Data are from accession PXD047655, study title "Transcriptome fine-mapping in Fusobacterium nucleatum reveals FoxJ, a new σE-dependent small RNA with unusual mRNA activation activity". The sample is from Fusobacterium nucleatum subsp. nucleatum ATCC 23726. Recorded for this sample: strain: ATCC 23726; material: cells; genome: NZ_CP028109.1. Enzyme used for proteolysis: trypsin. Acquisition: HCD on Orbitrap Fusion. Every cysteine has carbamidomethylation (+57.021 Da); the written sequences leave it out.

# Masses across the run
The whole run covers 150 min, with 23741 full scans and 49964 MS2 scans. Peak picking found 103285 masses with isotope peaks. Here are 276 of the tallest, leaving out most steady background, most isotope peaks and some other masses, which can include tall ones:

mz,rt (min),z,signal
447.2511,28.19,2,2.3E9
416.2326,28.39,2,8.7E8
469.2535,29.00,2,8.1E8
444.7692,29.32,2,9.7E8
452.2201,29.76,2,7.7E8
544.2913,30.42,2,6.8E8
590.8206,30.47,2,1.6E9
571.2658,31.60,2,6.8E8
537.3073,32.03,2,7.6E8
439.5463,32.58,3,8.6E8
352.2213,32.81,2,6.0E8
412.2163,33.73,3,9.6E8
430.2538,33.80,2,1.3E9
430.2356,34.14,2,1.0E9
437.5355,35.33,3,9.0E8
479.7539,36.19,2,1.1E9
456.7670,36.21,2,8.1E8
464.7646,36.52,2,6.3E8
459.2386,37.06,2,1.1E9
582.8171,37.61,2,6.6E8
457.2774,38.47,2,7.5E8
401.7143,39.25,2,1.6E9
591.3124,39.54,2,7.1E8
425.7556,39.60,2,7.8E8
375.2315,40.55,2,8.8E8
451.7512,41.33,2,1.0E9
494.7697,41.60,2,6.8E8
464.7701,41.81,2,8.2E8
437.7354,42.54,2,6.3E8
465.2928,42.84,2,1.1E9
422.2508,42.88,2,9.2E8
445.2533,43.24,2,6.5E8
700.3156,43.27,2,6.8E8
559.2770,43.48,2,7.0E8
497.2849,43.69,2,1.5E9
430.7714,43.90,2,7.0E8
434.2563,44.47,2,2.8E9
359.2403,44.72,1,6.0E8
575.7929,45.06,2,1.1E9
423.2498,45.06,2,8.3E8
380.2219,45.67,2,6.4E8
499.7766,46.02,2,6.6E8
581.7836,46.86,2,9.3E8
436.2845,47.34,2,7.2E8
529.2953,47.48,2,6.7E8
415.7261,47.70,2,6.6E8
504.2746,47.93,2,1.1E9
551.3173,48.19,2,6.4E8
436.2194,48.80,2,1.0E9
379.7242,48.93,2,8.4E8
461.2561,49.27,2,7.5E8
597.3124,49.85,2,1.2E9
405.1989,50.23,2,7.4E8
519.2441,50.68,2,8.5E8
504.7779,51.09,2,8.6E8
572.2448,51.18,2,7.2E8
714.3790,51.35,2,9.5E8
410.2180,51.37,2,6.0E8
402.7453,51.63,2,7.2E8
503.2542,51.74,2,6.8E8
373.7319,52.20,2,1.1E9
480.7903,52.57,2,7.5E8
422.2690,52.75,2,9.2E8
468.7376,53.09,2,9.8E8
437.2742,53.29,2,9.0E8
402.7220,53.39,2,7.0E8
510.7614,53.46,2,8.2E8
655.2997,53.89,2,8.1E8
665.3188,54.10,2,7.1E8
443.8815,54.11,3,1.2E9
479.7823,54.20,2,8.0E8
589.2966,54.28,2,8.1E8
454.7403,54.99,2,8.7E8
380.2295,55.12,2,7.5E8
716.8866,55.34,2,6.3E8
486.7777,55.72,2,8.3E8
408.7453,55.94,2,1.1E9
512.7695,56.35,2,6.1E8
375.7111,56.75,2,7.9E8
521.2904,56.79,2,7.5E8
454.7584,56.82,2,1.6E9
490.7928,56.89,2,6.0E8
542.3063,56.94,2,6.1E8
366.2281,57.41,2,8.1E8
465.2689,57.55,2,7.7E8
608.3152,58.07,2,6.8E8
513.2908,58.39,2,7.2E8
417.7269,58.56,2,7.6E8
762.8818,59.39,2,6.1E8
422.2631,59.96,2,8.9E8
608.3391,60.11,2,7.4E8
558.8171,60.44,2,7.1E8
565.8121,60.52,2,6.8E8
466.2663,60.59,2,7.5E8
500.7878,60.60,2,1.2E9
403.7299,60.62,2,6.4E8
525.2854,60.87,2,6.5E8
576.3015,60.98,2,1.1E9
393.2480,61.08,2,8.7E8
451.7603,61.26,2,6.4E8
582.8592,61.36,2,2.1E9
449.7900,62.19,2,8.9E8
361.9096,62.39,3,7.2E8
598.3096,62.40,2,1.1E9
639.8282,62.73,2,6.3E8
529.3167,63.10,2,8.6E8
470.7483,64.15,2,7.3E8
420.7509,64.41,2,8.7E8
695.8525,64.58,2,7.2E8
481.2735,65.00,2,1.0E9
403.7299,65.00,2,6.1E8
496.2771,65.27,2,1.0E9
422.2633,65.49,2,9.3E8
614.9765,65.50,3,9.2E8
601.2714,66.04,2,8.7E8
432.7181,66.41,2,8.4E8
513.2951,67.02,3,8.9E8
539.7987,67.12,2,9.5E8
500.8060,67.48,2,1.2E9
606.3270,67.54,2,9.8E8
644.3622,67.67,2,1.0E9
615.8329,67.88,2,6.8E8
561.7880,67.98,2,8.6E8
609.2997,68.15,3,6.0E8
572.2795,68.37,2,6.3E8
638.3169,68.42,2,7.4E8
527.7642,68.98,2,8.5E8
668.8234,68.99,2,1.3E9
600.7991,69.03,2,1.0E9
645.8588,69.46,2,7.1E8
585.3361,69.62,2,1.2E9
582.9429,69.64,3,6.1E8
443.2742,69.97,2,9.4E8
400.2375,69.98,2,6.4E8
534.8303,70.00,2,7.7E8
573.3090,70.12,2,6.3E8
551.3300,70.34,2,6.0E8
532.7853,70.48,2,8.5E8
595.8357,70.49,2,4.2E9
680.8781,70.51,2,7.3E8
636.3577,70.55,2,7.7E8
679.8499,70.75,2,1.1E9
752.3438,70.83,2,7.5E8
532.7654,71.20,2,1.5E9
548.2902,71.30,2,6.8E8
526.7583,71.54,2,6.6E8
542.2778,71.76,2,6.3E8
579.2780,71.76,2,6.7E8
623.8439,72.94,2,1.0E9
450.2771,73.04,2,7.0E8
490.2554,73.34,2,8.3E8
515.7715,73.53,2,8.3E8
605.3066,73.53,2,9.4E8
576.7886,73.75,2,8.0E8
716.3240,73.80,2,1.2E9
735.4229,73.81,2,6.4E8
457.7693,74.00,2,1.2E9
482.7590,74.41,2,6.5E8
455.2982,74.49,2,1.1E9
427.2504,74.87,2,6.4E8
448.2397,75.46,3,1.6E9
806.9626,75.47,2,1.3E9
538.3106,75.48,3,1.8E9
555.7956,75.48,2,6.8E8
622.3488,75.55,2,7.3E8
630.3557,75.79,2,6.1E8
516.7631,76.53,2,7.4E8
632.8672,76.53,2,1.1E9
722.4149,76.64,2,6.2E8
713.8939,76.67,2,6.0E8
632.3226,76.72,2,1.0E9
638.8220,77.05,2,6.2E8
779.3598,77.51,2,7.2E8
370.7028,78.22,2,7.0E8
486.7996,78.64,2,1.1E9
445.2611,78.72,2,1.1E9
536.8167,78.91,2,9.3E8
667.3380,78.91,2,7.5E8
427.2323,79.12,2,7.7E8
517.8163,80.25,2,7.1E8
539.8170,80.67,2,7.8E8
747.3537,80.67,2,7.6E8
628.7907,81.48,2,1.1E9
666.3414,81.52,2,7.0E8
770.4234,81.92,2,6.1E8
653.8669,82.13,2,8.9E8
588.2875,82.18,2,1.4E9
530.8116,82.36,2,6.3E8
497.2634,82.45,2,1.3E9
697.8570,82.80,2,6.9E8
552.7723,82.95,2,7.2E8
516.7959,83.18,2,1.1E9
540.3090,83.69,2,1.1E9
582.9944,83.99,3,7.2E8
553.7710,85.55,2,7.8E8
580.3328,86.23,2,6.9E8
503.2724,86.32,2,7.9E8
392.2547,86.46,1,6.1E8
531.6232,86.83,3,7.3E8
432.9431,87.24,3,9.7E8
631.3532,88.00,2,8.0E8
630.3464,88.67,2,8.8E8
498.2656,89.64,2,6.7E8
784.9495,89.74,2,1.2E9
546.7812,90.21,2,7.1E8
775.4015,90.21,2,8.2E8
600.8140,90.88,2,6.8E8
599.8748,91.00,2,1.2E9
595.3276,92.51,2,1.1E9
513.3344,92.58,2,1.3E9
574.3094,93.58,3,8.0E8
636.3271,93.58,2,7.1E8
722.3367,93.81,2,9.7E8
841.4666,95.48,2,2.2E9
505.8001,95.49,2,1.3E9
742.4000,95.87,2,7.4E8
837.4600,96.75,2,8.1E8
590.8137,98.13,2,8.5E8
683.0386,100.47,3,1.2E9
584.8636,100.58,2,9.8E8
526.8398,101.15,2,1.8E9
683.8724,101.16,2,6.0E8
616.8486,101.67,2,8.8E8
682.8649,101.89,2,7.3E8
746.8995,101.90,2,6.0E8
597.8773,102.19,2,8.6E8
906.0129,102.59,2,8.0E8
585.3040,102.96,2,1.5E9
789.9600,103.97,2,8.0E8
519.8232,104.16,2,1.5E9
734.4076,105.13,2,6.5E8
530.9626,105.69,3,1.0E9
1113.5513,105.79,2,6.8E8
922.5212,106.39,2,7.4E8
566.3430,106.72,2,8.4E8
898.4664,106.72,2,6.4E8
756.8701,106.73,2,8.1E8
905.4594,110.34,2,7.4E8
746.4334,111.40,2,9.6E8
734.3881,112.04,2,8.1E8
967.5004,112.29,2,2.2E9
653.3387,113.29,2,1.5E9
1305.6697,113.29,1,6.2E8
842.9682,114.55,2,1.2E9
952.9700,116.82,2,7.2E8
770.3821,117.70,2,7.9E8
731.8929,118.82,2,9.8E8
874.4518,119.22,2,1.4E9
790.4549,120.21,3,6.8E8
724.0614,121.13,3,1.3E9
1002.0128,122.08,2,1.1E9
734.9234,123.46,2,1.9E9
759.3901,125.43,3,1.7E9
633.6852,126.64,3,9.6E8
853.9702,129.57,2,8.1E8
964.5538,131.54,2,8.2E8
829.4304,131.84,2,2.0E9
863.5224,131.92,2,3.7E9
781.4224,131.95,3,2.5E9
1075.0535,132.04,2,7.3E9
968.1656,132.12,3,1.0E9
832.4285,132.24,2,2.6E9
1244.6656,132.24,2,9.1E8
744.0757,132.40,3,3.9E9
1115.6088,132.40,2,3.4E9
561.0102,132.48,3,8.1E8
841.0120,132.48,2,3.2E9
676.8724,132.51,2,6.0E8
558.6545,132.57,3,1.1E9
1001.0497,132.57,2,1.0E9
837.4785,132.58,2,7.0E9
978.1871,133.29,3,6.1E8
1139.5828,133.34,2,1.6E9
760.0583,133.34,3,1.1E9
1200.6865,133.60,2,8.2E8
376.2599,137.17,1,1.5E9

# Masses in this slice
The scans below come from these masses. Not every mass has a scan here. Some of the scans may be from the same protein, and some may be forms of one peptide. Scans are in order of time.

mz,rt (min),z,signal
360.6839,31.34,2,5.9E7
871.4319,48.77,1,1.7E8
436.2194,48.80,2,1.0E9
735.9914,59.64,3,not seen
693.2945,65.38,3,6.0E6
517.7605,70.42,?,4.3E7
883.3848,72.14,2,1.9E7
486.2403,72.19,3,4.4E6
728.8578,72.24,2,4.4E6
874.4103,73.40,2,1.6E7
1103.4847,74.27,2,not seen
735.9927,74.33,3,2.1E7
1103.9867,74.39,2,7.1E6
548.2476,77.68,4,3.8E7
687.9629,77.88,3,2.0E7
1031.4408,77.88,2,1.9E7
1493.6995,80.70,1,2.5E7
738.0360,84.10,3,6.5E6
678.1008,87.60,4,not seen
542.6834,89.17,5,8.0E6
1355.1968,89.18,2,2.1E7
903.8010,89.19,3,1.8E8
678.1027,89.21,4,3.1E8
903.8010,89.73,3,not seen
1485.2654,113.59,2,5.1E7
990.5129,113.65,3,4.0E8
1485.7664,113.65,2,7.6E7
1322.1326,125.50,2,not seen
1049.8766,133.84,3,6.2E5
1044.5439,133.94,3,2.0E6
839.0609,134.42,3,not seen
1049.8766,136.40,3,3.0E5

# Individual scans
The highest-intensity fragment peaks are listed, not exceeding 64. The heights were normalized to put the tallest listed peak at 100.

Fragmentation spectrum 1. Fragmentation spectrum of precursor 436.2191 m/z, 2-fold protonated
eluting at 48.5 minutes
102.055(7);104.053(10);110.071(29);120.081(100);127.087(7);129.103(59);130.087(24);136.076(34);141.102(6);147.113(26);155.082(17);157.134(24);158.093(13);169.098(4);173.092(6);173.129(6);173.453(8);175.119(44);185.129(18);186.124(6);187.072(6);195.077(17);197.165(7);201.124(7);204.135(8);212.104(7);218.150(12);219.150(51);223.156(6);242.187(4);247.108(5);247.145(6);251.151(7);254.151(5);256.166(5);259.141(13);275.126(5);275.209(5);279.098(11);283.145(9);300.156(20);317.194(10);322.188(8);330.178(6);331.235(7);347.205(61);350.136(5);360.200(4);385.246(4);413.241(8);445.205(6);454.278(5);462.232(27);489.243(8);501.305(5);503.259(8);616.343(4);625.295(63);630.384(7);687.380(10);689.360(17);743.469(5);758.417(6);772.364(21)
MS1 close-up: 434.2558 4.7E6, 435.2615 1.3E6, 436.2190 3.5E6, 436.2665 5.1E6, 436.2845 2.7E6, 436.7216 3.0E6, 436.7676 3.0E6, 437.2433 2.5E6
Peaks accounted for:
175.12 → y1 +R
347.21 → y3 +AT
462.23 → y4 +D
625.30 → y5 +Y
772.36 → y6 +F
247.15 → b2 +VF
158.09 → y1-NH3
259.14 → y2-NH3
330.18 → y3-NH3
445.21 → y4-NH3
219.15 → a2
155.08 → int AT-H2O
173.09 → int AT
187.07 → int DA
279.10 → int YD
350.14 → int YDA
120.08 → immonium F
136.08 → immonium Y
Match: VFYDATR
Confidence: almost certain

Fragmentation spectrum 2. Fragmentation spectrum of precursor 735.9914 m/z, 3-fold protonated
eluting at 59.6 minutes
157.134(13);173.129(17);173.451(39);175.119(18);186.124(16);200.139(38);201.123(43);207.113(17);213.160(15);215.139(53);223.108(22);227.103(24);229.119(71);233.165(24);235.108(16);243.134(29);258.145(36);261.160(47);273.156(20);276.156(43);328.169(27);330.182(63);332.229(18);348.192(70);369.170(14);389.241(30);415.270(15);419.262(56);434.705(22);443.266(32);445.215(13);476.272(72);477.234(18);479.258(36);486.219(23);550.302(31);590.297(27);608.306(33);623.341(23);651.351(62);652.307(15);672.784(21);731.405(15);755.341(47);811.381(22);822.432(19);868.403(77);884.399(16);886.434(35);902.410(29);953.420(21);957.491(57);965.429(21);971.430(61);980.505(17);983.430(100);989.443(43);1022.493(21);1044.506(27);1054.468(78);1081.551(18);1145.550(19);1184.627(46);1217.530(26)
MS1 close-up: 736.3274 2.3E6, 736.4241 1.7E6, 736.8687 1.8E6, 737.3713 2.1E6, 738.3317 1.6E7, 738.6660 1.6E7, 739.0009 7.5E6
Peaks accounted for:
332.23 → y3 +GKK
419.26 → y4 +S
550.30 → y5 +M
651.35 → y6 +T
811.38 → y7 +C
868.40 → y8 +G
434.71 → y8 2+
983.43 → y9 +D
1054.47 → y10 +A
1217.53 → y11 +Y
243.13 → b2 +EI
479.26 → b4 +VH
608.31 → b5 +E
755.34 → b6 +M[Oxidation]
902.41 → b7 +F
989.44 → b8 +S
590.30 → b5-H2O
369.17 → b6-H2O 2+
884.40 → b7-H2O
971.43 → b8-H2O
486.22 → b8-H2O 2+
215.14 → a2
186.12 → int GK
207.11 → int FS-CO
213.16 → int IV
235.11 → int FS
273.16 → int SGK
Match: EIVHEM[Oxidation]FSYADGCTMSGKK
Confidence: almost certain

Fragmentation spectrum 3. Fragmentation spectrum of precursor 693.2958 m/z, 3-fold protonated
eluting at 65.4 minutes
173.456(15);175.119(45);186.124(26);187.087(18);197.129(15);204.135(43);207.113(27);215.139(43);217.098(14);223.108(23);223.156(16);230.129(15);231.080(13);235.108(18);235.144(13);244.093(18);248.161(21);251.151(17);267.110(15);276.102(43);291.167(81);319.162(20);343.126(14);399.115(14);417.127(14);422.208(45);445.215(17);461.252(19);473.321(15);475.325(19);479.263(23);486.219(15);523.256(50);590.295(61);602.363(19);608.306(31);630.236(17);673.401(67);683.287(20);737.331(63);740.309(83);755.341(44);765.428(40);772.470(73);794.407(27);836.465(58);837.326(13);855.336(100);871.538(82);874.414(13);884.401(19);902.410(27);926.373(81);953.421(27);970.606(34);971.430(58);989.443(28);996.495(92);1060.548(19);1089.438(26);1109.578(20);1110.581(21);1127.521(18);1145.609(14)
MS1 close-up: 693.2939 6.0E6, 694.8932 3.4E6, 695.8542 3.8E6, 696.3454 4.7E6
Relative to scan 2, this peptide measures about 128.09 Da lighter. Recurring here: scan 2's b4, b5, b6, b7 and b8. Shifted by that mass: scan 2's y4 to 291.17 (y3 here), y5 to 422.21 (y4 here), y6 to 523.26 (y5 here), y7 to 683.29 (y6 here), y8 to 740.31 (y7 here).
Peaks accounted for:
204.14 → y2 +GK
291.17 → y3 +S
422.21 → y4 +M
523.26 → y5 +T
683.29 → y6 +C
740.31 → y7 +G
855.34 → y8 +D
926.37 → y9 +A
1089.44 → y10 +Y
479.26 → b4
608.31 → b5 +E
755.34 → b6 +M[Oxidation]
902.41 → b7 +F
989.44 → b8 +S
186.12 → y2-H2O
837.33 → y8-H2O
461.25 → b4-H2O
590.30 → b5-H2O
737.33 → b6-H2O
884.40 → b7-H2O
971.43 → b8-H2O
486.22 → b8-H2O 2+
215.14 → a2
874.41 → a7
207.11 → int FS-CO
217.10 → int FS-H2O
235.11 → int FS
244.09 → int ADG
267.11 → int HE
276.10 → int MSG
Match: EIVHEM[Oxidation]FSYADGCTMSGK
Confidence: almost certain

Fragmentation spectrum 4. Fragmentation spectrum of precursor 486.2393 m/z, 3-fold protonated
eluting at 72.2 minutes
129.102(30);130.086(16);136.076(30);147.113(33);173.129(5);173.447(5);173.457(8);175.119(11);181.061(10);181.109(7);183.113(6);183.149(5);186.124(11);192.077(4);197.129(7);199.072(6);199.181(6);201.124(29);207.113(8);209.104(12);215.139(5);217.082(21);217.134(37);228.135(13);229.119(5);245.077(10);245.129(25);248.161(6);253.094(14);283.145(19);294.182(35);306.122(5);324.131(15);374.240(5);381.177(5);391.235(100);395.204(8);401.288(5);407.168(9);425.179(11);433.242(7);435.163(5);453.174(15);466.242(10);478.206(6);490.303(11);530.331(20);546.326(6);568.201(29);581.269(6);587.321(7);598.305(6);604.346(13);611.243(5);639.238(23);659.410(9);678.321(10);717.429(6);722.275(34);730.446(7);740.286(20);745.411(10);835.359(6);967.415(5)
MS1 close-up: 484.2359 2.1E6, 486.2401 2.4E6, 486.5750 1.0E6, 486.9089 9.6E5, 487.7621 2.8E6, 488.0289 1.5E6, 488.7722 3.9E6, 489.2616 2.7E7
Peaks accounted for:
147.11 → y1 +K
294.18 → y2 +F
391.24 → y3 +P
490.30 → y4 +V
604.35 → y5 +N
717.43 → y6 +L
245.08 → b2 +DE
453.17 → b4 +AH
568.20 → b5 +D
639.24 → b6 +A
740.29 → b7 +T
967.42 → b9 +LN
129.10 → y1-H2O
130.09 → y1-NH3
587.32 → y5-NH3
598.31 → y11-NH3 2+
435.16 → b4-H2O
722.28 → b7-H2O
835.36 → b8-H2O
217.08 → a2
425.18 → a4
611.24 → a6
181.11 → int AH-CO
197.13 → int VP
209.10 → int AH
215.14 → int TL
217.13 → int PF-CO
228.14 → int LN
245.13 → int PF
253.09 → int HD
324.13 → int AHD
Match: DEAHDATLNVPFK
Confidence: almost certain

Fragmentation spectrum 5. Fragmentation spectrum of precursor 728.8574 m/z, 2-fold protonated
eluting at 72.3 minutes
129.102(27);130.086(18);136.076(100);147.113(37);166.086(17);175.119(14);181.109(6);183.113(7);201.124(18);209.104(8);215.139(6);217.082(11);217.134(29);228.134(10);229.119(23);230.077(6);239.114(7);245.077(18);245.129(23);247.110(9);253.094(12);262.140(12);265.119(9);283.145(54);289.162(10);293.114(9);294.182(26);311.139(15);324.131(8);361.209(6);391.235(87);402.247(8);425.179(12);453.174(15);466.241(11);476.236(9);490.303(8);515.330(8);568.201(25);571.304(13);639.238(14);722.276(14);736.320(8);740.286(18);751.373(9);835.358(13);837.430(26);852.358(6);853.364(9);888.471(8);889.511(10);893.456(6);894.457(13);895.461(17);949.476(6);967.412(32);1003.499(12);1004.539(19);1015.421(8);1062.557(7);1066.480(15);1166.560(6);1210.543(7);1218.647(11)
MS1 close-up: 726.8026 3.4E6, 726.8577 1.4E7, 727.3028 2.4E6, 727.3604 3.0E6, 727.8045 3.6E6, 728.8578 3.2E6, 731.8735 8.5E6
Same neutral mass as scan 4, in a different charge state and at about the same time. Recurring here: scan 4's b5, b6, b7, b9, y1, y2, y3 and y4.
Peaks accounted for:
147.11 → y1 +K
294.18 → y2 +F
391.24 → y3 +P
490.30 → y4 +V
889.51 → y8
1004.54 → y9 +D
571.30 → y10 2+ +H
245.08 → b2 +DE
453.17 → b4 +AH
568.20 → b5 +D
639.24 → b6 +A
740.29 → b7 +T
853.36 → b8 +L
967.41 → b9 +N
1066.48 → b10 +V
129.10 → y1-H2O
130.09 → y1-NH3
722.28 → b7-H2O
835.36 → b8-H2O
217.08 → a2
425.18 → a4
324.13 → int AHD
Match: DEAHDATLNVPFK
Confidence: almost certain

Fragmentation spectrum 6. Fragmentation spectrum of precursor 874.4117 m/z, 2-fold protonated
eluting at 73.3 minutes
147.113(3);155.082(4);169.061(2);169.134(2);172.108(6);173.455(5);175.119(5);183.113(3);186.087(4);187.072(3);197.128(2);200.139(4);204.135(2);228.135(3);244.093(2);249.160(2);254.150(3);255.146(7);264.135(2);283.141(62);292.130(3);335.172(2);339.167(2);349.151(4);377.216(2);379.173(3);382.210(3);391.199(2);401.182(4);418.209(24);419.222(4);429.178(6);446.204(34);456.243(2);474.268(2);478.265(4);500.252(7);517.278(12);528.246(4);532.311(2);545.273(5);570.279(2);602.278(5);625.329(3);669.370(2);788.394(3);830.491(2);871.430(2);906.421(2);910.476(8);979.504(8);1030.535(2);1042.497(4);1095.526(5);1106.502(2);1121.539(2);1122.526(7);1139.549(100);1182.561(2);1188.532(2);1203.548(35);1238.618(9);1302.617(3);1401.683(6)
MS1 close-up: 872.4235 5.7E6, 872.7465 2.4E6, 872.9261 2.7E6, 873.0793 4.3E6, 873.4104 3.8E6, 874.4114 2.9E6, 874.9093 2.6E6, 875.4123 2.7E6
Peaks accounted for:
175.12 → y1 +R
377.22 → y3 +TT
478.27 → y4 +T
625.33 → y5 +F
788.39 → y6 +Y
1106.50 → y9 +GNM[Oxidation]
1203.55 → y10 +P
602.28 → y10 2+
1302.62 → y11 +V
155.08 → b2 +PG
283.14 → b3 +Q
446.20 → b4 +Y
545.27 → b5 +V
871.43 → y7-CH4SO
1042.50 → y9-CH4SO
1139.55 → y10-CH4SO
570.28 → y10-CH4SO 2+
1238.62 → y11-CH4SO
1401.68 → y12-CH4SO
429.18 → b4-NH3
528.25 → b5-NH3
255.15 → a3
418.21 → a4
517.28 → a5
254.15 → int VPG
349.15 → int GQY
391.20 → int QYV
Match: PGQYVPGNM[Oxidation]YFTTTR
Confidence: almost certain

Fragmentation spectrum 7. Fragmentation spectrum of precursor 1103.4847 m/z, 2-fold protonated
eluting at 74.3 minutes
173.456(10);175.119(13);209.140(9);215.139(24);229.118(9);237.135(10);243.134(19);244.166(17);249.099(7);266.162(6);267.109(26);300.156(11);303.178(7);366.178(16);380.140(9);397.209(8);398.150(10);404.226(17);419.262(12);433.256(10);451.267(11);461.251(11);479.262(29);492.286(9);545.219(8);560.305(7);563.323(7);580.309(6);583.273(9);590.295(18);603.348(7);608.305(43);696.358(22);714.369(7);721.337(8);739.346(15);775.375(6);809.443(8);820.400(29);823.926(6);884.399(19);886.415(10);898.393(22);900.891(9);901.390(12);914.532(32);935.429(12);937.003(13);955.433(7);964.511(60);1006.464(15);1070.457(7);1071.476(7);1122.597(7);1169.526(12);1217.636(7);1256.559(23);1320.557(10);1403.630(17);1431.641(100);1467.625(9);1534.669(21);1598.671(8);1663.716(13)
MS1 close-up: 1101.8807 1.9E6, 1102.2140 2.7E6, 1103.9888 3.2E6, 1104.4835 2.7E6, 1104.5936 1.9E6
Same neutral mass as scan 2, in a different charge state, but 15 min later. A modification may sit on another residue here, which would move the fragments between the two sites. Shared peaks include scan 2's b2, b4, b5 and y4.
Peaks accounted for:
419.26 → y4
884.40 → y8
1070.46 → y10 +AD
1320.56 → y12 +SY
1467.63 → y13 +F
1598.67 → y14 +M
243.13 → b2 +EI
479.26 → b4 +VH
608.31 → b5 +E
739.35 → b6 +M
886.42 → b7 +F
603.35 → y6-CH4SO
820.40 → y8-CH4SO
935.43 → y9-CH4SO
1006.46 → y10-CH4SO
1169.53 → y11-CH4SO
1256.56 → y12-CH4SO
1403.63 → y13-CH4SO
1534.67 → y14-CH4SO
1663.72 → y15-CH4SO
461.25 → b4-H2O
590.30 → b5-H2O
721.34 → b6-H2O
955.43 → b8-H2O
215.14 → a2
451.27 → a4
580.31 → a5
366.18 → int VHE
380.14 → int HEM-H2O
398.15 → int HEM
545.22 → int HEMF
Match: EIVHEMFSYADGCTM[Oxidation]SGKK
Confidence: highly likely

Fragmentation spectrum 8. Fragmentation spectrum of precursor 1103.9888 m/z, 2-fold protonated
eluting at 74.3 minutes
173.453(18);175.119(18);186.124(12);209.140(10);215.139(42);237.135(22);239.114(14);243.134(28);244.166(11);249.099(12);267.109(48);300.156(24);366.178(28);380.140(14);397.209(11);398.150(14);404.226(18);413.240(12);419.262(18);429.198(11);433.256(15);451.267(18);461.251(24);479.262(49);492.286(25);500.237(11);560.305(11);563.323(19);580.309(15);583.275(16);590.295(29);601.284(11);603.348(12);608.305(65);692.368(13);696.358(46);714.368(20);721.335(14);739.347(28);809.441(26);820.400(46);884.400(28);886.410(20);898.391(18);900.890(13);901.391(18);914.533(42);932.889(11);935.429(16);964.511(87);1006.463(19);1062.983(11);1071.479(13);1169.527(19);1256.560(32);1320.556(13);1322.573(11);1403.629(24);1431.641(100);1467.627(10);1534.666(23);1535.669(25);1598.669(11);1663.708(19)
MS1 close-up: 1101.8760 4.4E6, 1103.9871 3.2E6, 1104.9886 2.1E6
Peaks accounted for:
419.26 → y4
884.40 → y8
1320.56 → y12
1467.63 → y13 +F
1598.67 → y14 +M
932.89 → y16 2+ +HE
243.13 → b2 +EI
479.26 → b4 +VH
608.31 → b5 +E
739.35 → b6 +M
886.41 → b7 +F
1322.57 → b11
603.35 → y6-CH4SO
820.40 → y8-CH4SO
935.43 → y9-CH4SO
1006.46 → y10-CH4SO
1169.53 → y11-CH4SO
1256.56 → y12-CH4SO
1403.63 → y13-CH4SO
1534.67 → y14-CH4SO
1663.71 → y15-CH4SO
900.89 → y16-CH4SO 2+
461.25 → b4-H2O
590.30 → b5-H2O
721.34 → b6-H2O
215.14 → a2
451.27 → a4
580.31 → a5
366.18 → int VHE
380.14 → int HEM-H2O
398.15 → int HEM
901.39 → y16-CH4SO 2+ M+1
1535.67 → y14-CH4SO M+1
Match: EIVHEMFSYADGCTM[Oxidation]SGKK as its M+1 isotope
Confidence: highly likely

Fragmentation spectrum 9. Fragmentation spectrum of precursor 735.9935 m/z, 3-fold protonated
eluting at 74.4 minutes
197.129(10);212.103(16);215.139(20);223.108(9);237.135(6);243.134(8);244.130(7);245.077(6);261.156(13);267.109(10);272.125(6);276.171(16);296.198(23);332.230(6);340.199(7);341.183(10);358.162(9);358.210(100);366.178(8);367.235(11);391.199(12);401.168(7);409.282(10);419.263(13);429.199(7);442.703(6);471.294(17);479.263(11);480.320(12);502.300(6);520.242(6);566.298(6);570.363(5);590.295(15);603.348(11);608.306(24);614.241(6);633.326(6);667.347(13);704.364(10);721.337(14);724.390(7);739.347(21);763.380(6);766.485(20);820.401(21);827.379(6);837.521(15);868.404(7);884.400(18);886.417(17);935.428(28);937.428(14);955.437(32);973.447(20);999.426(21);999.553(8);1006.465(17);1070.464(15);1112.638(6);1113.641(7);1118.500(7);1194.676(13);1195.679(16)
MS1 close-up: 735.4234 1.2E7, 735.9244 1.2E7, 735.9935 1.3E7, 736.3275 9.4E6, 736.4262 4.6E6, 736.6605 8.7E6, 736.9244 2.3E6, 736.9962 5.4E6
Same neutral mass as scan 7, at another charge and at about the same time. Recurring here: scan 7's b2, b4, b5, b6, b7, y4, y8 and y10.
Peaks accounted for:
332.23 → y3 +GKK
419.26 → y4 +S
566.30 → y5 +M[Oxidation]
667.35 → y6 +T
827.38 → y7 +C
884.40 → y8 +G
442.70 → y8 2+
999.43 → y9 +D
1070.46 → y10 +A
243.13 → b2 +EI
479.26 → b4 +VH
608.31 → b5 +E
739.35 → b6 +M
886.42 → b7 +F
973.45 → b8 +S
502.30 → y5-CH4SO
603.35 → y6-CH4SO
763.38 → y7-CH4SO
820.40 → y8-CH4SO
935.43 → y9-CH4SO
1006.47 → y10-CH4SO
590.30 → b5-H2O
721.34 → b6-H2O
868.40 → b7-H2O
955.44 → b8-H2O
1118.50 → b9-H2O
215.14 → a2
366.18 → int VHE
Match: EIVHEMFSYADGCTM[Oxidation]SGKK
Confidence: almost certain
Probable co-eluting peptide: FKDEIAPVVIPNK/2 at m/z 735.42, with y2 261.16, b2 276.17, y3 358.21, b3 391.20, y4 471.29, b4 520.24, y5 570.36, b5 633.33, b6 704.36, y7 766.49, y8 837.52, b9 999.55, b10 1112.64, y11 1194.68

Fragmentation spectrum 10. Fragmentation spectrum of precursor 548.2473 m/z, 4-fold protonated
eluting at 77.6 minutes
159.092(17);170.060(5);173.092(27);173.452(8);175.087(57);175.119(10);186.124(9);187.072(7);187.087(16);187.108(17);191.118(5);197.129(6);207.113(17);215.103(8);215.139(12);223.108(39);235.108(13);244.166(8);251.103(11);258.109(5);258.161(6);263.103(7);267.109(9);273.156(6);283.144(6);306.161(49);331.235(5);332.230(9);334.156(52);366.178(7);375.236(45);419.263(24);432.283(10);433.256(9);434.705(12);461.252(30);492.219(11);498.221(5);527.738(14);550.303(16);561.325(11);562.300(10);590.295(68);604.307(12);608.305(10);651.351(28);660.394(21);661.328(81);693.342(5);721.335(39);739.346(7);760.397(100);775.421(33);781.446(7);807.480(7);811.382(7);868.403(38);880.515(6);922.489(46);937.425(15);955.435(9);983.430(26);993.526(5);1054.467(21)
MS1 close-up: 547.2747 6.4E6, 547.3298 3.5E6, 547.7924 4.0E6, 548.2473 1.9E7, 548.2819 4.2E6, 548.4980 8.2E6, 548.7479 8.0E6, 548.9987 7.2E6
Against scan 2, the neutral mass is about 15.99 Da lighter. The peaks in common include that scan's y4, y5, y6, y7, y8, y8 2+, y9 and y10. Moved by the same mass: that scan's b6 to 739.35.
Peaks accounted for:
332.23 → y3 +GKK
419.26 → y4 +S
550.30 → y5 +M
651.35 → y6 +T
811.38 → y7 +C
868.40 → y8 +G
434.71 → y8 2+
983.43 → y9 +D
492.22 → y9 2+
1054.47 → y10 +A
527.74 → y10 2+
608.31 → b5
739.35 → b6 +M
461.25 → b4-H2O
590.30 → b5-H2O
721.34 → b6-H2O
955.44 → b8-H2O
215.14 → a2
273.16 → int SGK
366.18 → int VHE
Match: EIVHEMFSYADGCTMSGKK
Confidence: almost certain

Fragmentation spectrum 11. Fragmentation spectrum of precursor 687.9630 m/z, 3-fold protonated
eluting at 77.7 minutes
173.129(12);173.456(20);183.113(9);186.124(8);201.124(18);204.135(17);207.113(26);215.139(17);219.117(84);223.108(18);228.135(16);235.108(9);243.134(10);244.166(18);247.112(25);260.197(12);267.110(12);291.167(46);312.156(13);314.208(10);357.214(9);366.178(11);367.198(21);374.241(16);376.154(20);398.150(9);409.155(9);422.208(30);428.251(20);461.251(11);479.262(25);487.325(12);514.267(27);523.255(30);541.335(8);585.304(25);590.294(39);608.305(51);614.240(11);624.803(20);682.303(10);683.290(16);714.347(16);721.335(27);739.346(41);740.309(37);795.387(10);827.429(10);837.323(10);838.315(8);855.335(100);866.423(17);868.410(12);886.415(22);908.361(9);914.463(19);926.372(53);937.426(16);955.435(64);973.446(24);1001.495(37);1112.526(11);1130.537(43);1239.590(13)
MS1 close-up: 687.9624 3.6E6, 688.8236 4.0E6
Compared with scan 3, this peptide measures about 16.00 Da lighter. Shared peaks include that scan's y2, y3, y4, y5, y6, y7, y8 and y9. Shifted by that mass: scan 3's b6 to 739.35, b7 to 886.42, b8 to 973.45.
Peaks accounted for:
204.14 → y2 +GK
291.17 → y3 +S
422.21 → y4 +M
523.26 → y5 +T
683.29 → y6 +C
740.31 → y7 +G
855.34 → y8 +D
926.37 → y9 +A
243.13 → b2 +EI
479.26 → b4 +VH
608.31 → b5 +E
739.35 → b6 +M
886.42 → b7 +F
973.45 → b8 +S
186.12 → y2-H2O
837.32 → y8-H2O
838.32 → y8-NH3
908.36 → y9-H2O
461.25 → b4-H2O
590.29 → b5-H2O
721.34 → b6-H2O
868.41 → b7-H2O
955.44 → b8-H2O
215.14 → a2
314.21 → a3
207.11 → int FS-CO
235.11 → int FS
267.11 → int HE
366.18 → int VHE
398.15 → int HEM
Match: EIVHEMFSYADGCTMSGK
Confidence: almost certain
Probable co-eluting peptide: M[Oxidation]VESSLEAFGYK/2 at m/z 688.82, with b2 247.11, y3 367.20, b3 376.15, y4 514.27, y5 585.30, y6 714.35, y7 827.43, y8 914.46, y9 1001.50, y10 1130.54

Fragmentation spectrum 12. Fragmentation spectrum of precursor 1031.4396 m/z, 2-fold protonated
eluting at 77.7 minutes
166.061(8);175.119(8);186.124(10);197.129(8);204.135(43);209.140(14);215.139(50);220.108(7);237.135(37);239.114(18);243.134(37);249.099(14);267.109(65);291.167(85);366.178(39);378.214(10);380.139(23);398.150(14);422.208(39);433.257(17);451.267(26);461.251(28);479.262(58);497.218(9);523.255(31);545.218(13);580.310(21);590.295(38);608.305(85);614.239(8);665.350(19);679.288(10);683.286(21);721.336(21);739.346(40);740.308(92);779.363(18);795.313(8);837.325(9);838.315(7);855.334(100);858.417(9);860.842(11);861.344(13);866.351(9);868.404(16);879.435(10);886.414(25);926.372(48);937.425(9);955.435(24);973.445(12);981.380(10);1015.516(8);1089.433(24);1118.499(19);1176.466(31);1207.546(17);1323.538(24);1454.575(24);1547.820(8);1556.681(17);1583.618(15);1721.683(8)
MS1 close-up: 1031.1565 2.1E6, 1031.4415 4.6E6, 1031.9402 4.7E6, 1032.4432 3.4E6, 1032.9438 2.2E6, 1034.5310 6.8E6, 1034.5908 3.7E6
Same neutral mass as scan 11, at another charge and at about the same time. The peaks in common include scan 11's y2, y3, y4, y5, y6, y7, y8 and y9.
Peaks accounted for:
204.14 → y2 +GK
291.17 → y3 +S
422.21 → y4 +M
523.26 → y5 +T
683.29 → y6 +C
740.31 → y7 +G
855.33 → y8 +D
926.37 → y9 +A
1089.43 → y10 +Y
545.22 → y10 2+
1176.47 → y11 +S
1323.54 → y12 +F
1454.58 → y13 +M
1583.62 → y14 +E
860.84 → y15 2+ +H
243.13 → b2 +EI
479.26 → b4 +VH
608.31 → b5 +E
739.35 → b6 +M
886.41 → b7 +F
973.45 → b8 +S
1207.55 → b10 +YA
186.12 → y2-H2O
837.33 → y8-H2O
838.32 → y8-NH3
461.25 → b4-H2O
590.30 → b5-H2O
721.34 → b6-H2O
868.40 → b7-H2O
955.44 → b8-H2O
1118.50 → b9-H2O
215.14 → a2
451.27 → a4
580.31 → a5
858.42 → a7
209.14 → int VH-CO
237.14 → int VH
239.11 → int HE-CO
249.10 → int HE-H2O
267.11 → int HE
366.18 → int VHE
380.14 → int HEM-H2O
398.15 → int HEM
497.22 → int VHEM
861.34 → y15 2+ M+1
Match: EIVHEMFSYADGCTMSGK
Confidence: almost certain

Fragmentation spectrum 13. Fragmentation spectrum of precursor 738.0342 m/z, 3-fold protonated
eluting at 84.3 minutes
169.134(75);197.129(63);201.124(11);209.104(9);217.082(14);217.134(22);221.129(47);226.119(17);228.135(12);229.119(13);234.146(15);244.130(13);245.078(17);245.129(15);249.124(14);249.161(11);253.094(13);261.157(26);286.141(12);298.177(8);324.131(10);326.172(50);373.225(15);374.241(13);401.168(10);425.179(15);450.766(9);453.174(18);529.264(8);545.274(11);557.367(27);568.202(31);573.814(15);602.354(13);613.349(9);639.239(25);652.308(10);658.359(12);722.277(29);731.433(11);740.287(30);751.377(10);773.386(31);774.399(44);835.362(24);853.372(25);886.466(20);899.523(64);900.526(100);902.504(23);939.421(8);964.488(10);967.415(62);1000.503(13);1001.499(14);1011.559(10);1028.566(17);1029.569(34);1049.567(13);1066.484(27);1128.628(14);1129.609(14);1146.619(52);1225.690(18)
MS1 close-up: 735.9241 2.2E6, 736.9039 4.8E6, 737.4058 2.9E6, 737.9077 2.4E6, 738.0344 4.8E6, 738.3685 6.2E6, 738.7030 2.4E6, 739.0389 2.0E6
Compared with scan 5, the neutral mass is about 755.38 Da heavier. The peaks in common include that scan's b2, b4, b5, b6, b7, b8, b9 and b10. Shifted by that mass: that scan's y1 to 902.50 (y8 here), y2 to 1049.57 (y9 here), y3 to 1146.62 (y10 here).
Peaks accounted for:
261.16 → y2 +NK
374.24 → y3 +L
602.35 → y5 +ID
774.40 → y7 +GD
902.50 → y8 +K
1049.57 → y9 +F
1146.62 → y10 +P
573.81 → y10 2+
245.08 → b2 +DE
453.17 → b4 +AH
568.20 → b5 +D
639.24 → b6 +A
740.29 → b7 +T
853.37 → b8 +L
967.42 → b9 +N
1066.48 → b10 +V
244.13 → y2-NH3
722.28 → b7-H2O
835.36 → b8-H2O
217.08 → a2
425.18 → a4
939.42 → a9
286.14 → int GDI
324.13 → int AHD
373.23 → int PFK
401.17 → int GDID
545.27 → int PFKGD
658.36 → int PFKGDI
Match: DEAHDATLNVPFKGDIDLNK
Confidence: almost certain
Probable co-eluting peptide: TFPVEPASSPLLSK/2 at m/z 736.90, with y2 234.15, b2 249.12, y5 557.37, y7 731.43, y9 899.52, y10 1028.57

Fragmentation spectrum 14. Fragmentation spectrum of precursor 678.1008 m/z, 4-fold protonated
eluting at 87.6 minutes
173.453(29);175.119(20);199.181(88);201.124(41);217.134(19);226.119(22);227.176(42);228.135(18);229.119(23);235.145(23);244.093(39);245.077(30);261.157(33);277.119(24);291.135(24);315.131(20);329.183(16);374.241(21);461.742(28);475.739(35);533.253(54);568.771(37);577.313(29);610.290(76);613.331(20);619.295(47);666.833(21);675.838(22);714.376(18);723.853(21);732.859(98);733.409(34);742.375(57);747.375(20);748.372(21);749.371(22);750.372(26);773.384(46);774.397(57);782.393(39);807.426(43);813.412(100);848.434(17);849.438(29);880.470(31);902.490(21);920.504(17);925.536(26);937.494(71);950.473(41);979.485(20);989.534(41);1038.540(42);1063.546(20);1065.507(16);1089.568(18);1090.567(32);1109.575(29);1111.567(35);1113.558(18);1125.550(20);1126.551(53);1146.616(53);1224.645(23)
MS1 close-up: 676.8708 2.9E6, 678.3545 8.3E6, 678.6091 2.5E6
Against scan 13, this peptide measures about 497.29 Da heavier. Shared peaks include scan 13's y2, y3, y7, y8 and y10. Moved by the same mass: that scan's b2 to 742.38 (b6 here), b4 to 950.47 (b8 here), b5 to 1065.51 (b9 here).
Peaks accounted for:
261.16 → y2 +NK
374.24 → y3 +L
774.40 → y7
902.49 → y8 +K
1146.62 → y10 +PF
880.47 → y16 2+
229.12 → b2 +DI
613.33 → b5 +IRD
742.38 → b6 +E
813.41 → b7 +A
950.47 → b8 +H
475.74 → b8 2+
1065.51 → b9 +D
533.25 → b9 2+
568.77 → b10 2+ +A
619.30 → b11 2+ +T
675.84 → b12 2+ +L
732.86 → b13 2+ +N
782.39 → b14 2+ +V
610.29 → b11-H2O 2+
666.83 → b12-H2O 2+
723.85 → b13-H2O 2+
773.38 → b14-H2O 2+
201.12 → a2
714.38 → a6
199.18 → int II-CO
227.18 → int II
228.14 → int LN
245.08 → int DE
329.18 → int TLN
Match: DIIRDEAHDATLNVPFKGDIDLNK
Confidence: almost certain

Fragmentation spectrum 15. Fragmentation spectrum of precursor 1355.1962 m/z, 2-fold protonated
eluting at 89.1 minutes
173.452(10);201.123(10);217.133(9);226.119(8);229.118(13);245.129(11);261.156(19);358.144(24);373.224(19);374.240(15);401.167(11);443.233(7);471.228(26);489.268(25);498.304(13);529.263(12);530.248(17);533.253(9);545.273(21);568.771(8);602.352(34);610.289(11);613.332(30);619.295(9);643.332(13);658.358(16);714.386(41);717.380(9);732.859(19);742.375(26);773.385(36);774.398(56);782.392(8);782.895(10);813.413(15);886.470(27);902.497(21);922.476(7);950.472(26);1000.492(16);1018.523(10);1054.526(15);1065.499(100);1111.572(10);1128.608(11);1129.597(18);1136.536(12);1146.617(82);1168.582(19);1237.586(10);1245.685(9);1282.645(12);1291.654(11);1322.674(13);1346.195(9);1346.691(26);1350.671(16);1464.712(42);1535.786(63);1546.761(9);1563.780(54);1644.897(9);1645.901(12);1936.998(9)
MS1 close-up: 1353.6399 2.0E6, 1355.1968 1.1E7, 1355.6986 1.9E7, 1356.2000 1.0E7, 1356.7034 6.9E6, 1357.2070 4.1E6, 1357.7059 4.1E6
The same neutral mass as scan 14, at another charge. Recurring here: that scan's b9, b13 2+, b14 2+, y2, y3, y7, y8 and y10.
Peaks accounted for:
261.16 → y2 +NK
374.24 → y3 +L
489.27 → y4 +D
602.35 → y5 +I
717.38 → y6 +D
774.40 → y7 +G
902.50 → y8 +K
1146.62 → y10 +PF
1245.69 → y11 +V
1644.90 → y15
229.12 → b2 +DI
498.30 → b4 +IR
613.33 → b5 +D
742.38 → b6 +E
813.41 → b7 +A
950.47 → b8 +H
1065.50 → b9 +D
1136.54 → b10 +A
1237.59 → b11 +T
1350.67 → b12 +L
1464.71 → b13 +N
732.86 → b13 2+
1563.78 → b14 +V
782.39 → b14 2+
1054.53 → b19 2+
1168.58 → b21 2+ +ID
1128.61 → y10-H2O
1129.60 → y10-NH3
1546.76 → b14-NH3
773.39 → b14-H2O 2+
201.12 → a2
922.48 → a8
1322.67 → a12
1535.79 → a14
1346.20 → p-H2O 2+
1346.69 → p-NH3 2+
217.13 → int PF-CO
245.13 → int PF
373.22 → int PFK
401.17 → int GDID
545.27 → int PFKGD
658.36 → int PFKGDI
782.90 → b14 2+ M+1
1645.90 → y15 M+1
Match: DIIRDEAHDATLNVPFKGDIDLNK
Confidence: almost certain

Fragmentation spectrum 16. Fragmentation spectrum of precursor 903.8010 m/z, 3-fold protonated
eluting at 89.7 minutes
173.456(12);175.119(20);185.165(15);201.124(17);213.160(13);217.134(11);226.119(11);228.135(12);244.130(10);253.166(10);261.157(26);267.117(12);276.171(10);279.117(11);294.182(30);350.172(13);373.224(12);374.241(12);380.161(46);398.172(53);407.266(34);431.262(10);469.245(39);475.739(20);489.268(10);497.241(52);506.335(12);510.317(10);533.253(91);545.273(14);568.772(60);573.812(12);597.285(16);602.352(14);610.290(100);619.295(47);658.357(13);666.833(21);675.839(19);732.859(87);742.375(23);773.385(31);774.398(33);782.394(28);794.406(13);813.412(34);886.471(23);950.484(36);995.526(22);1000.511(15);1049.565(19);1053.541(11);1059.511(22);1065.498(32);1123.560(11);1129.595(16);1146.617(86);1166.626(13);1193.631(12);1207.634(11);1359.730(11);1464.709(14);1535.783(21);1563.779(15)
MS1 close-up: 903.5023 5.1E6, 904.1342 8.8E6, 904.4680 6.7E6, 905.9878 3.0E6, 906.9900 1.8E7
The same neutral mass as scan 15, in a different charge state. Shared peaks include scan 15's b14, b14 2+, y2, y3, y4, y5, y7 and y10.
Peaks accounted for:
261.16 → y2 +NK
374.24 → y3 +L
489.27 → y4 +D
602.35 → y5 +I
774.40 → y7 +GD
1049.57 → y9 +FK
1146.62 → y10 +P
573.81 → y10 2+
1359.73 → y12 +NV
742.38 → b6
813.41 → b7 +A
475.74 → b8 2+ +H
1065.50 → b9 +D
533.25 → b9 2+
568.77 → b10 2+ +A
619.30 → b11 2+ +T
675.84 → b12 2+ +L
1464.71 → b13 +N
732.86 → b13 2+
1563.78 → b14 +V
782.39 → b14 2+
244.13 → y2-NH3
1129.60 → y10-NH3
610.29 → b11-H2O 2+
666.83 → b12-H2O 2+
773.39 → b14-H2O 2+
201.12 → a2
1535.78 → a14
228.14 → int LN
276.17 → int FK
373.22 → int PFK
545.27 → int PFKGD
658.36 → int PFKGDI
Match: DIIRDEAHDATLNVPFKGDIDLNK
Confidence: almost certain

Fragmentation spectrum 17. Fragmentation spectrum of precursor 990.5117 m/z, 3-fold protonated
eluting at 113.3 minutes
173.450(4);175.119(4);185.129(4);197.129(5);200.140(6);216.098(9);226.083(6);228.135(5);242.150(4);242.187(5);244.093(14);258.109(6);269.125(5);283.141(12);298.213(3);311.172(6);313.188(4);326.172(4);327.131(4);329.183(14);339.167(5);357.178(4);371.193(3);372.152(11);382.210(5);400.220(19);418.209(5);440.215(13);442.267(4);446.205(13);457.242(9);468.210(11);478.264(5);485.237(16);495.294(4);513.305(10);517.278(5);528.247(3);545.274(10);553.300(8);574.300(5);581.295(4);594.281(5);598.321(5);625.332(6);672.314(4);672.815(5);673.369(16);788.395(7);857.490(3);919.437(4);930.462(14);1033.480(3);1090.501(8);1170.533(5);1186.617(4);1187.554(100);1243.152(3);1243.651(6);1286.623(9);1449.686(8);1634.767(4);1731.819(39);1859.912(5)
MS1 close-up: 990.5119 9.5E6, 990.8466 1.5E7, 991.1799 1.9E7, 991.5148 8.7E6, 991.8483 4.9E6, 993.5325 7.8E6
Against scan 6, this peptide measures about 1221.70 Da heavier. Shared peaks include scan 6's y1, y4, y5 and y6.
Peaks accounted for:
175.12 → y1 +R
478.26 → y4 +TTT
625.33 → y5 +F
788.40 → y6 +Y
919.44 → y7 +M
1033.48 → y8 +N
1090.50 → y9 +G
1187.55 → y10 +P
594.28 → y10 2+
1286.62 → y11 +V
1449.69 → y12 +Y
1634.77 → y14 +GQ
1731.82 → y15 +P
1859.91 → y16 +K
930.46 → y16 2+
1186.62 → y21 2+
1243.15 → y22 2+ +L
258.11 → b3 +GAE
372.15 → b4 +N
485.24 → b5 +I
598.32 → b6 +L
1170.53 → y10-NH3
468.21 → b5-NH3
581.30 → b6-NH3
457.24 → a5
185.13 → int IA
197.13 → int VP
200.14 → int NI-CO
216.10 → int SQ
226.08 → int EN-H2O
228.14 → int NI
242.15 → int QI
242.19 → int IK
244.09 → int EN
269.13 → int PGN
283.14 → int PGQ
298.21 → int IAI
311.17 → int LSQ-H2O
313.19 → int QIA
329.18 → int LSQ
339.17 → int ENI-H2O
357.18 → int ENI
400.22 → int SQIA
442.27 → int ILSQ
446.21 → int PGQY
545.27 → int PGQYV
1243.65 → y22 2+ M+1
Match: GAENILSQIAIKPGQYVPGNMYFTTTR
Confidence: almost certain

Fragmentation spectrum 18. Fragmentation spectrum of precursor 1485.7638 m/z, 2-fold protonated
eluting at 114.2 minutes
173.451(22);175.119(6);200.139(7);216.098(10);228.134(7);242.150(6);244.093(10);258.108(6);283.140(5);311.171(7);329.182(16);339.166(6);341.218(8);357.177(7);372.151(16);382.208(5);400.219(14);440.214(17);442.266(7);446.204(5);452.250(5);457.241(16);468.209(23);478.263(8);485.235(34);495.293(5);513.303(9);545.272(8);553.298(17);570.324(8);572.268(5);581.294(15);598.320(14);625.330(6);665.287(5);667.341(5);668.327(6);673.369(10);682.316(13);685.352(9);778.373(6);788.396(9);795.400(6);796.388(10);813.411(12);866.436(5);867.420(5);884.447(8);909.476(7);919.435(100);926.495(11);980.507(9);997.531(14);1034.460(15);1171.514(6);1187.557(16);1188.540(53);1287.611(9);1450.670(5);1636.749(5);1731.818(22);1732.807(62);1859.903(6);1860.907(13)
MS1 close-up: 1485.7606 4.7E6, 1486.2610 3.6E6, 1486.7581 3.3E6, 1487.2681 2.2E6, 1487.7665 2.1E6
Against scan 17, the neutral mass is about 1.00 Da heavier. Shared peaks include that scan's b4, b5, b6, y1, y4, y5, y6 and y7. Shifted by that mass: that scan's y8 to 1034.46, y10 to 1188.54, y11 to 1287.61, y12 to 1450.67, y15 to 1732.81.
Peaks accounted for:
175.12 → y1 +R
478.26 → y4 +TTT
625.33 → y5 +F
788.40 → y6 +Y
919.44 → y7 +M
1034.46 → y8 +N[Deamidated]
1188.54 → y10 +PG
1287.61 → y11 +V
1450.67 → y12 +Y
1732.81 → y15 +PGQ
1860.91 → y16 +K
258.11 → b3 +GAE
372.15 → b4 +N
485.24 → b5 +I
598.32 → b6 +L
685.35 → b7 +S
813.41 → b8 +Q
926.50 → b9 +I
997.53 → b10 +A
1171.51 → y10-NH3
468.21 → b5-NH3
581.29 → b6-NH3
667.34 → b7-H2O
668.33 → b7-NH3
795.40 → b8-H2O
796.39 → b8-NH3
909.48 → b9-NH3
980.51 → b10-NH3
457.24 → a5
570.32 → a6
200.14 → int NI-CO
216.10 → int SQ
228.13 → int NI
242.15 → int QI
244.09 → int EN
283.14 → int PGQ
311.17 → int LSQ-H2O
329.18 → int LSQ
339.17 → int ENI-H2O
341.22 → int NIL
357.18 → int ENI
400.22 → int SQIA
442.27 → int ILSQ
446.20 → int PGQY
545.27 → int PGQYV
Match: GAENILSQIAIKPGQYVPGN[Deamidated]MYFTTTR
Confidence: almost certain

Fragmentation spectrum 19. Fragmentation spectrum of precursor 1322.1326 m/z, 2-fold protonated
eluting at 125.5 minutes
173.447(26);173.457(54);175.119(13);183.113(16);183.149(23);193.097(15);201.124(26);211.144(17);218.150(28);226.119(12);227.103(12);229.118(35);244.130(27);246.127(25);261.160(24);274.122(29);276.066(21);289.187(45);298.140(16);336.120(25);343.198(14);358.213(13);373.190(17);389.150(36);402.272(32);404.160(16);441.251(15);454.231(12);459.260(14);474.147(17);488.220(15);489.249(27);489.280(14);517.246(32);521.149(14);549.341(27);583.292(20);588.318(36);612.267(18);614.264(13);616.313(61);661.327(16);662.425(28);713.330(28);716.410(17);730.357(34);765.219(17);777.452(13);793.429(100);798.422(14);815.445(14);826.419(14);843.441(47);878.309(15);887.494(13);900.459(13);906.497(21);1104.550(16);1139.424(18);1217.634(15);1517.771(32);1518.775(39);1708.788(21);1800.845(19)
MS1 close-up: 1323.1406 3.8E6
Peaks accounted for:
218.15 → y2 +AK
289.19 → y3 +A
402.27 → y4 +L
549.34 → y5 +F
662.43 → y6 +L
777.45 → y7 +D
906.50 → y8 +E
1800.85 → y16
244.13 → b2 +KD
404.16 → b3 +C
517.25 → b4 +L
616.31 → b5 +V
730.36 → b6 +N
843.44 → b7 +I
900.46 → b8 +G
1104.55 → b10 +GF
1217.63 → b11 +L
201.12 → y2-NH3
226.12 → b2-H2O
227.10 → b2-NH3
713.33 → b6-NH3
826.42 → b7-NH3
489.25 → a4
588.32 → a5
815.45 → a7
373.19 → int CLV
389.15 → int DCL
474.15 → int NDED
488.22 → int DCLV
521.15 → int CMND
Match: KDCLVNIGGFLCMNDEDLFLAAK
Confidence: almost certain

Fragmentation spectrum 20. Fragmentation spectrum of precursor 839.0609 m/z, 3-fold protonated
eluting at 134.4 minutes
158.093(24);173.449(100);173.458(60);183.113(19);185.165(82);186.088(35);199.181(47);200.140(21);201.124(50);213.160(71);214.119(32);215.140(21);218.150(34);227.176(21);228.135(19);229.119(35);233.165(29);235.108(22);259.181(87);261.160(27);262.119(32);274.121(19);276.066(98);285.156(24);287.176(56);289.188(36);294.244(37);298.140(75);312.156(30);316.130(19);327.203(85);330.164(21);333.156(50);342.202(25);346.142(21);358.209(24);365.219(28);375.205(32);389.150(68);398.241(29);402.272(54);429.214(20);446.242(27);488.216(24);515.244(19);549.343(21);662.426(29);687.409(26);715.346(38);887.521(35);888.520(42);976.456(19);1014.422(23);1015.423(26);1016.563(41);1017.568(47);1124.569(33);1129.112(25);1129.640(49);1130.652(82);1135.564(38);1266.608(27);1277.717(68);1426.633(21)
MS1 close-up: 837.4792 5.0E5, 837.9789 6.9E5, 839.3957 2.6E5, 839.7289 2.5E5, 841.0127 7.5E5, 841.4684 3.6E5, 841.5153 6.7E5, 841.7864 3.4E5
Compared with scan 19, the neutral mass is about 128.09 Da lighter. Recurring here: that scan's y2, y3, y4, y5 and y6. Moved by the same mass: scan 19's b3 to 276.07 (b2 here), b4 to 389.15 (b3 here), b5 to 488.22 (b4 here), b7 to 715.35 (b6 here), b10 to 976.46 (b9 here).
Peaks accounted for:
218.15 → y2 +AK
289.19 → y3 +A
402.27 → y4 +L
549.34 → y5 +F
662.43 → y6 +L
1135.56 → y10
1266.61 → y11 +M
1426.63 → y12 +C
276.07 → b2 +DC
389.15 → b3 +L
488.22 → b4 +V
715.35 → b6 +NI
976.46 → b9 +GGF
200.14 → y2-H2O
201.12 → y2-NH3
228.14 → int IGG
262.12 → int GGF
285.16 → int NIG
375.21 → int IGGF
Match: DCLVNIGGFLCMNDEDLFLAAK
Confidence: almost certain
Probable co-eluting peptide: LVNAFLETVENALLK/2 at m/z 837.48, with b2 213.16, b3 327.20, b4 398.24, y6 687.41, y8 887.52, y9 1016.56

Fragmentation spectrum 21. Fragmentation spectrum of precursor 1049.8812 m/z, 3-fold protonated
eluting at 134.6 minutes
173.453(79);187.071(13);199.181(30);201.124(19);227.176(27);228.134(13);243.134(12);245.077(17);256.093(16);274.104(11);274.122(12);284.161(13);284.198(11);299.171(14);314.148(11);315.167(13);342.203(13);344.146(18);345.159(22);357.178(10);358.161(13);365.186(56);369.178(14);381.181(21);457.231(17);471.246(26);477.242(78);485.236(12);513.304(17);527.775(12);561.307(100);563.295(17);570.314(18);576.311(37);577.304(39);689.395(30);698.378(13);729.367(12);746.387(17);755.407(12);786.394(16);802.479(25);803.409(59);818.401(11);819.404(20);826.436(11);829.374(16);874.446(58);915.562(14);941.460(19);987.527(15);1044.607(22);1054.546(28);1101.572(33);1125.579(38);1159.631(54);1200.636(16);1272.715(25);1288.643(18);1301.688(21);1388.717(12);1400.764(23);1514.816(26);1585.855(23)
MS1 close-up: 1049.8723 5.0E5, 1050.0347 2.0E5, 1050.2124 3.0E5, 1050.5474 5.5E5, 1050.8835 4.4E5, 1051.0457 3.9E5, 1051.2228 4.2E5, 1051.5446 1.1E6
Peaks accounted for:
381.18 → y3 +SM[Oxidation]K
577.30 → y5 +PV
819.40 → y8 +GGQ
227.18 → b2 +LI
342.20 → b3 +D
471.25 → b4 +E
570.31 → b5 +V
698.38 → b7 +GA
941.46 → b9 +EN
1054.55 → b10 +I
1125.58 → b11 +A
1288.64 → b12 +Y
513.30 → y5-CH4SO
755.41 → y8-CH4SO
199.18 → a2
228.13 → int VGA
284.16 → int PVS
284.20 → int LAV
299.17 → int NIA
314.15 → int AGGQ
315.17 → int TVN
344.15 → int DEV
345.16 → int CLA
357.18 → int ENI
358.16 → int IDE
457.23 → int IDEV
Match: LIDEVGAENIAYVCLAVTVNLAGGQPVSM[Oxidation]K
Confidence: highly likely

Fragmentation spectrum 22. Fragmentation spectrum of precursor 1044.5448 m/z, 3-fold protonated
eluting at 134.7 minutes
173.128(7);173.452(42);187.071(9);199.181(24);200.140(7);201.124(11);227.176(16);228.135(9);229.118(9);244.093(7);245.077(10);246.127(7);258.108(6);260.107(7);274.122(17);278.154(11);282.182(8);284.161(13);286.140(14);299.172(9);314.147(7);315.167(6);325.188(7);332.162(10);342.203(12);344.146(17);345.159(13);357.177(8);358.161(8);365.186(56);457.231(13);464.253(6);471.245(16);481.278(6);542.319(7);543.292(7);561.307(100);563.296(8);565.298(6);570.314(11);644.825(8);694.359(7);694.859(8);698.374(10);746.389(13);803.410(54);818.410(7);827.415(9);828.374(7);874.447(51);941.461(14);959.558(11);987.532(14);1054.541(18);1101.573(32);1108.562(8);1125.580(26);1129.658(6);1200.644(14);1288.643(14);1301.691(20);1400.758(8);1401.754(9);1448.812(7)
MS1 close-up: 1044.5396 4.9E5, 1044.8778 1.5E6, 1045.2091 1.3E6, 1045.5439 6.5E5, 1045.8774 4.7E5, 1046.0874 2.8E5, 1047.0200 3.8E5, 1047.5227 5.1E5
Compared with scan 21, the neutral mass is about 16.01 Da lighter. The peaks in common include that scan's b3, b4, b5, b7, b9, b10, b11 and b12. Moved by the same mass: that scan's y5 to 561.31, y8 to 803.41.
Peaks accounted for:
278.15 → y2 +MK
365.19 → y3 +S
464.25 → y4 +V
561.31 → y5 +P
746.39 → y7 +GQ
803.41 → y8 +G
874.45 → y9 +A
987.53 → y10 +L
1101.57 → y11 +N
1200.64 → y12 +V
1301.69 → y13 +T
1400.76 → y14 +V
227.18 → b2 +LI
342.20 → b3 +D
471.25 → b4 +E
570.31 → b5 +V
698.37 → b7 +GA
827.42 → b8 +E
941.46 → b9 +N
1054.54 → b10 +I
1125.58 → b11 +A
1288.64 → b12 +Y
543.29 → y5-H2O
1108.56 → b11-NH3
199.18 → a2
542.32 → a5
173.13 → int VT-CO
200.14 → int NI-CO
201.12 → int VT
228.14 → int NI
229.12 → int ID
244.09 → int EN
245.08 → int DE
246.13 → int CL-CO
258.11 → int GAE
260.11 → int VC
274.12 → int CL
284.16 → int PVS
286.14 → int EVG
299.17 → int NIA
314.15 → int AGGQ
315.17 → int TVN
325.19 → int QPV
344.15 → int DEV
345.16 → int CLA
357.18 → int ENI
358.16 → int IDE
457.23 → int IDEV
1401.75 → y14 M+1
Match: LIDEVGAENIAYVCLAVTVNLAGGQPVSMK
Confidence: almost certain

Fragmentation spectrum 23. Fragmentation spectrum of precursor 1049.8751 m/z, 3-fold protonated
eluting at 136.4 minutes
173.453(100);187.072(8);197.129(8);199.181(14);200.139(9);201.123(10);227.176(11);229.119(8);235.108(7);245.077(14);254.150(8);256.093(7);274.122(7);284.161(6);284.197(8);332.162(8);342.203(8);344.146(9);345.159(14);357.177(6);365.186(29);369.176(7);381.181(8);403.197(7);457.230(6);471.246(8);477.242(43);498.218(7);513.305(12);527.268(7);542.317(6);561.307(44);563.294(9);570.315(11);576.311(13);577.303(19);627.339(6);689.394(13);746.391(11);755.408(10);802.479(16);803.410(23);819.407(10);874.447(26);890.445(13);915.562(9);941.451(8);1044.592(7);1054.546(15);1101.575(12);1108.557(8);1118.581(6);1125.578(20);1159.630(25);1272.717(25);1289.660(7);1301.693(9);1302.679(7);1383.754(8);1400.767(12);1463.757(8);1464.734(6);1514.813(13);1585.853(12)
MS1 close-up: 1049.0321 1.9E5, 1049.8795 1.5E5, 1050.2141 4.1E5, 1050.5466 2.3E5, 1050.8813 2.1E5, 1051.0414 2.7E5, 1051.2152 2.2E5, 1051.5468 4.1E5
The same precursor as scan 21, but 2 min later. Shared peaks include scan 21's b4, b5, b9, b10, b11, y3, y5 and y8.
Peaks accounted for:
381.18 → y3 +SM[Oxidation]K
577.30 → y5 +PV
819.41 → y8 +GGQ
890.45 → y9 +A
1289.66 → y25 2+
227.18 → b2 +LI
342.20 → b3 +D
471.25 → b4 +E
570.32 → b5 +V
627.34 → b6 +G
941.45 → b9 +AEN
1054.55 → b10 +I
1125.58 → b11 +A
513.31 → y5-CH4SO
755.41 → y8-CH4SO
1108.56 → b11-NH3
199.18 → a2
542.32 → a5
Match: LIDEVGAENIAYVCLAVTVNLAGGQPVSM[Oxidation]K
Confidence: highly likely

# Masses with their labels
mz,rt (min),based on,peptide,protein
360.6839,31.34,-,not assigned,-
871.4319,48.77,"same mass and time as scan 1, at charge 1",VFYDATR,tpl
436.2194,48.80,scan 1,VFYDATR,tpl
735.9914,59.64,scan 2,EIVHEM[Oxidation]FSYADGCTMSGKK,tpl
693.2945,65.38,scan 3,EIVHEM[Oxidation]FSYADGCTMSGK,tpl
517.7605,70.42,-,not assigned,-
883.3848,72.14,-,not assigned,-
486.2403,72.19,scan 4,DEAHDATLNVPFK,tpl
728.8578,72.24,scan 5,DEAHDATLNVPFK,tpl
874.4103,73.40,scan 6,PGQYVPGNM[Oxidation]YFTTTR,tpl
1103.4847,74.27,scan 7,EIVHEMFSYADGCTM[Oxidation]SGKK,tpl
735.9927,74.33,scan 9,EIVHEMFSYADGCTM[Oxidation]SGKK,tpl
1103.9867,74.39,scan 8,EIVHEMFSYADGCTM[Oxidation]SGKK as its M+1 isotope,tpl
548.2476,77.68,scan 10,EIVHEMFSYADGCTMSGKK,tpl
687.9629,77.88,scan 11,EIVHEMFSYADGCTMSGK,tpl
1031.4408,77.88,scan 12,EIVHEMFSYADGCTMSGK,tpl
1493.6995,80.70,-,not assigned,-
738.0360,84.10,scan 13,DEAHDATLNVPFKGDIDLNK,tpl
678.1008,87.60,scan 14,DIIRDEAHDATLNVPFKGDIDLNK,tpl
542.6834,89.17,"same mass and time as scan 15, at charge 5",DIIRDEAHDATLNVPFKGDIDLNK,tpl
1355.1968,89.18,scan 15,DIIRDEAHDATLNVPFKGDIDLNK,tpl
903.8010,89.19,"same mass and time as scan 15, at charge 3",DIIRDEAHDATLNVPFKGDIDLNK,tpl
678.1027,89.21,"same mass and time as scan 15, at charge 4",DIIRDEAHDATLNVPFKGDIDLNK,tpl
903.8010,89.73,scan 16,DIIRDEAHDATLNVPFKGDIDLNK,tpl
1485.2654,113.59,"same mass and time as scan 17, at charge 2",GAENILSQIAIKPGQYVPGNMYFTTTR,tpl
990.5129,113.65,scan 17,GAENILSQIAIKPGQYVPGNMYFTTTR,tpl
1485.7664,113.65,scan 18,GAENILSQIAIKPGQYVPGN[Deamidated]MYFTTTR,tpl
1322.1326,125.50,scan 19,KDCLVNIGGFLCMNDEDLFLAAK,tpl
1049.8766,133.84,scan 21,LIDEVGAENIAYVCLAVTVNLAGGQPVSM[Oxidation]K,tpl
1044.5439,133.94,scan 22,LIDEVGAENIAYVCLAVTVNLAGGQPVSMK,tpl
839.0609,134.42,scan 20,DCLVNIGGFLCMNDEDLFLAAK,tpl
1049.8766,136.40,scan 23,LIDEVGAENIAYVCLAVTVNLAGGQPVSM[Oxidation]K,tpl

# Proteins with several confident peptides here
- Scans 1, 2, 3, 4, 5, 6, 7, 8, 9, 10, 11, 12, 13, 14, 15, 16, 17, 18, 19, 20, 21, 22 and 23: 11 peptides of Tyrosine phenol-lyase (tpl, Q8RHM6). These scans cover residues 104-130, 142-165, 169-198, 214-220 and 242-282 of its 460 residues.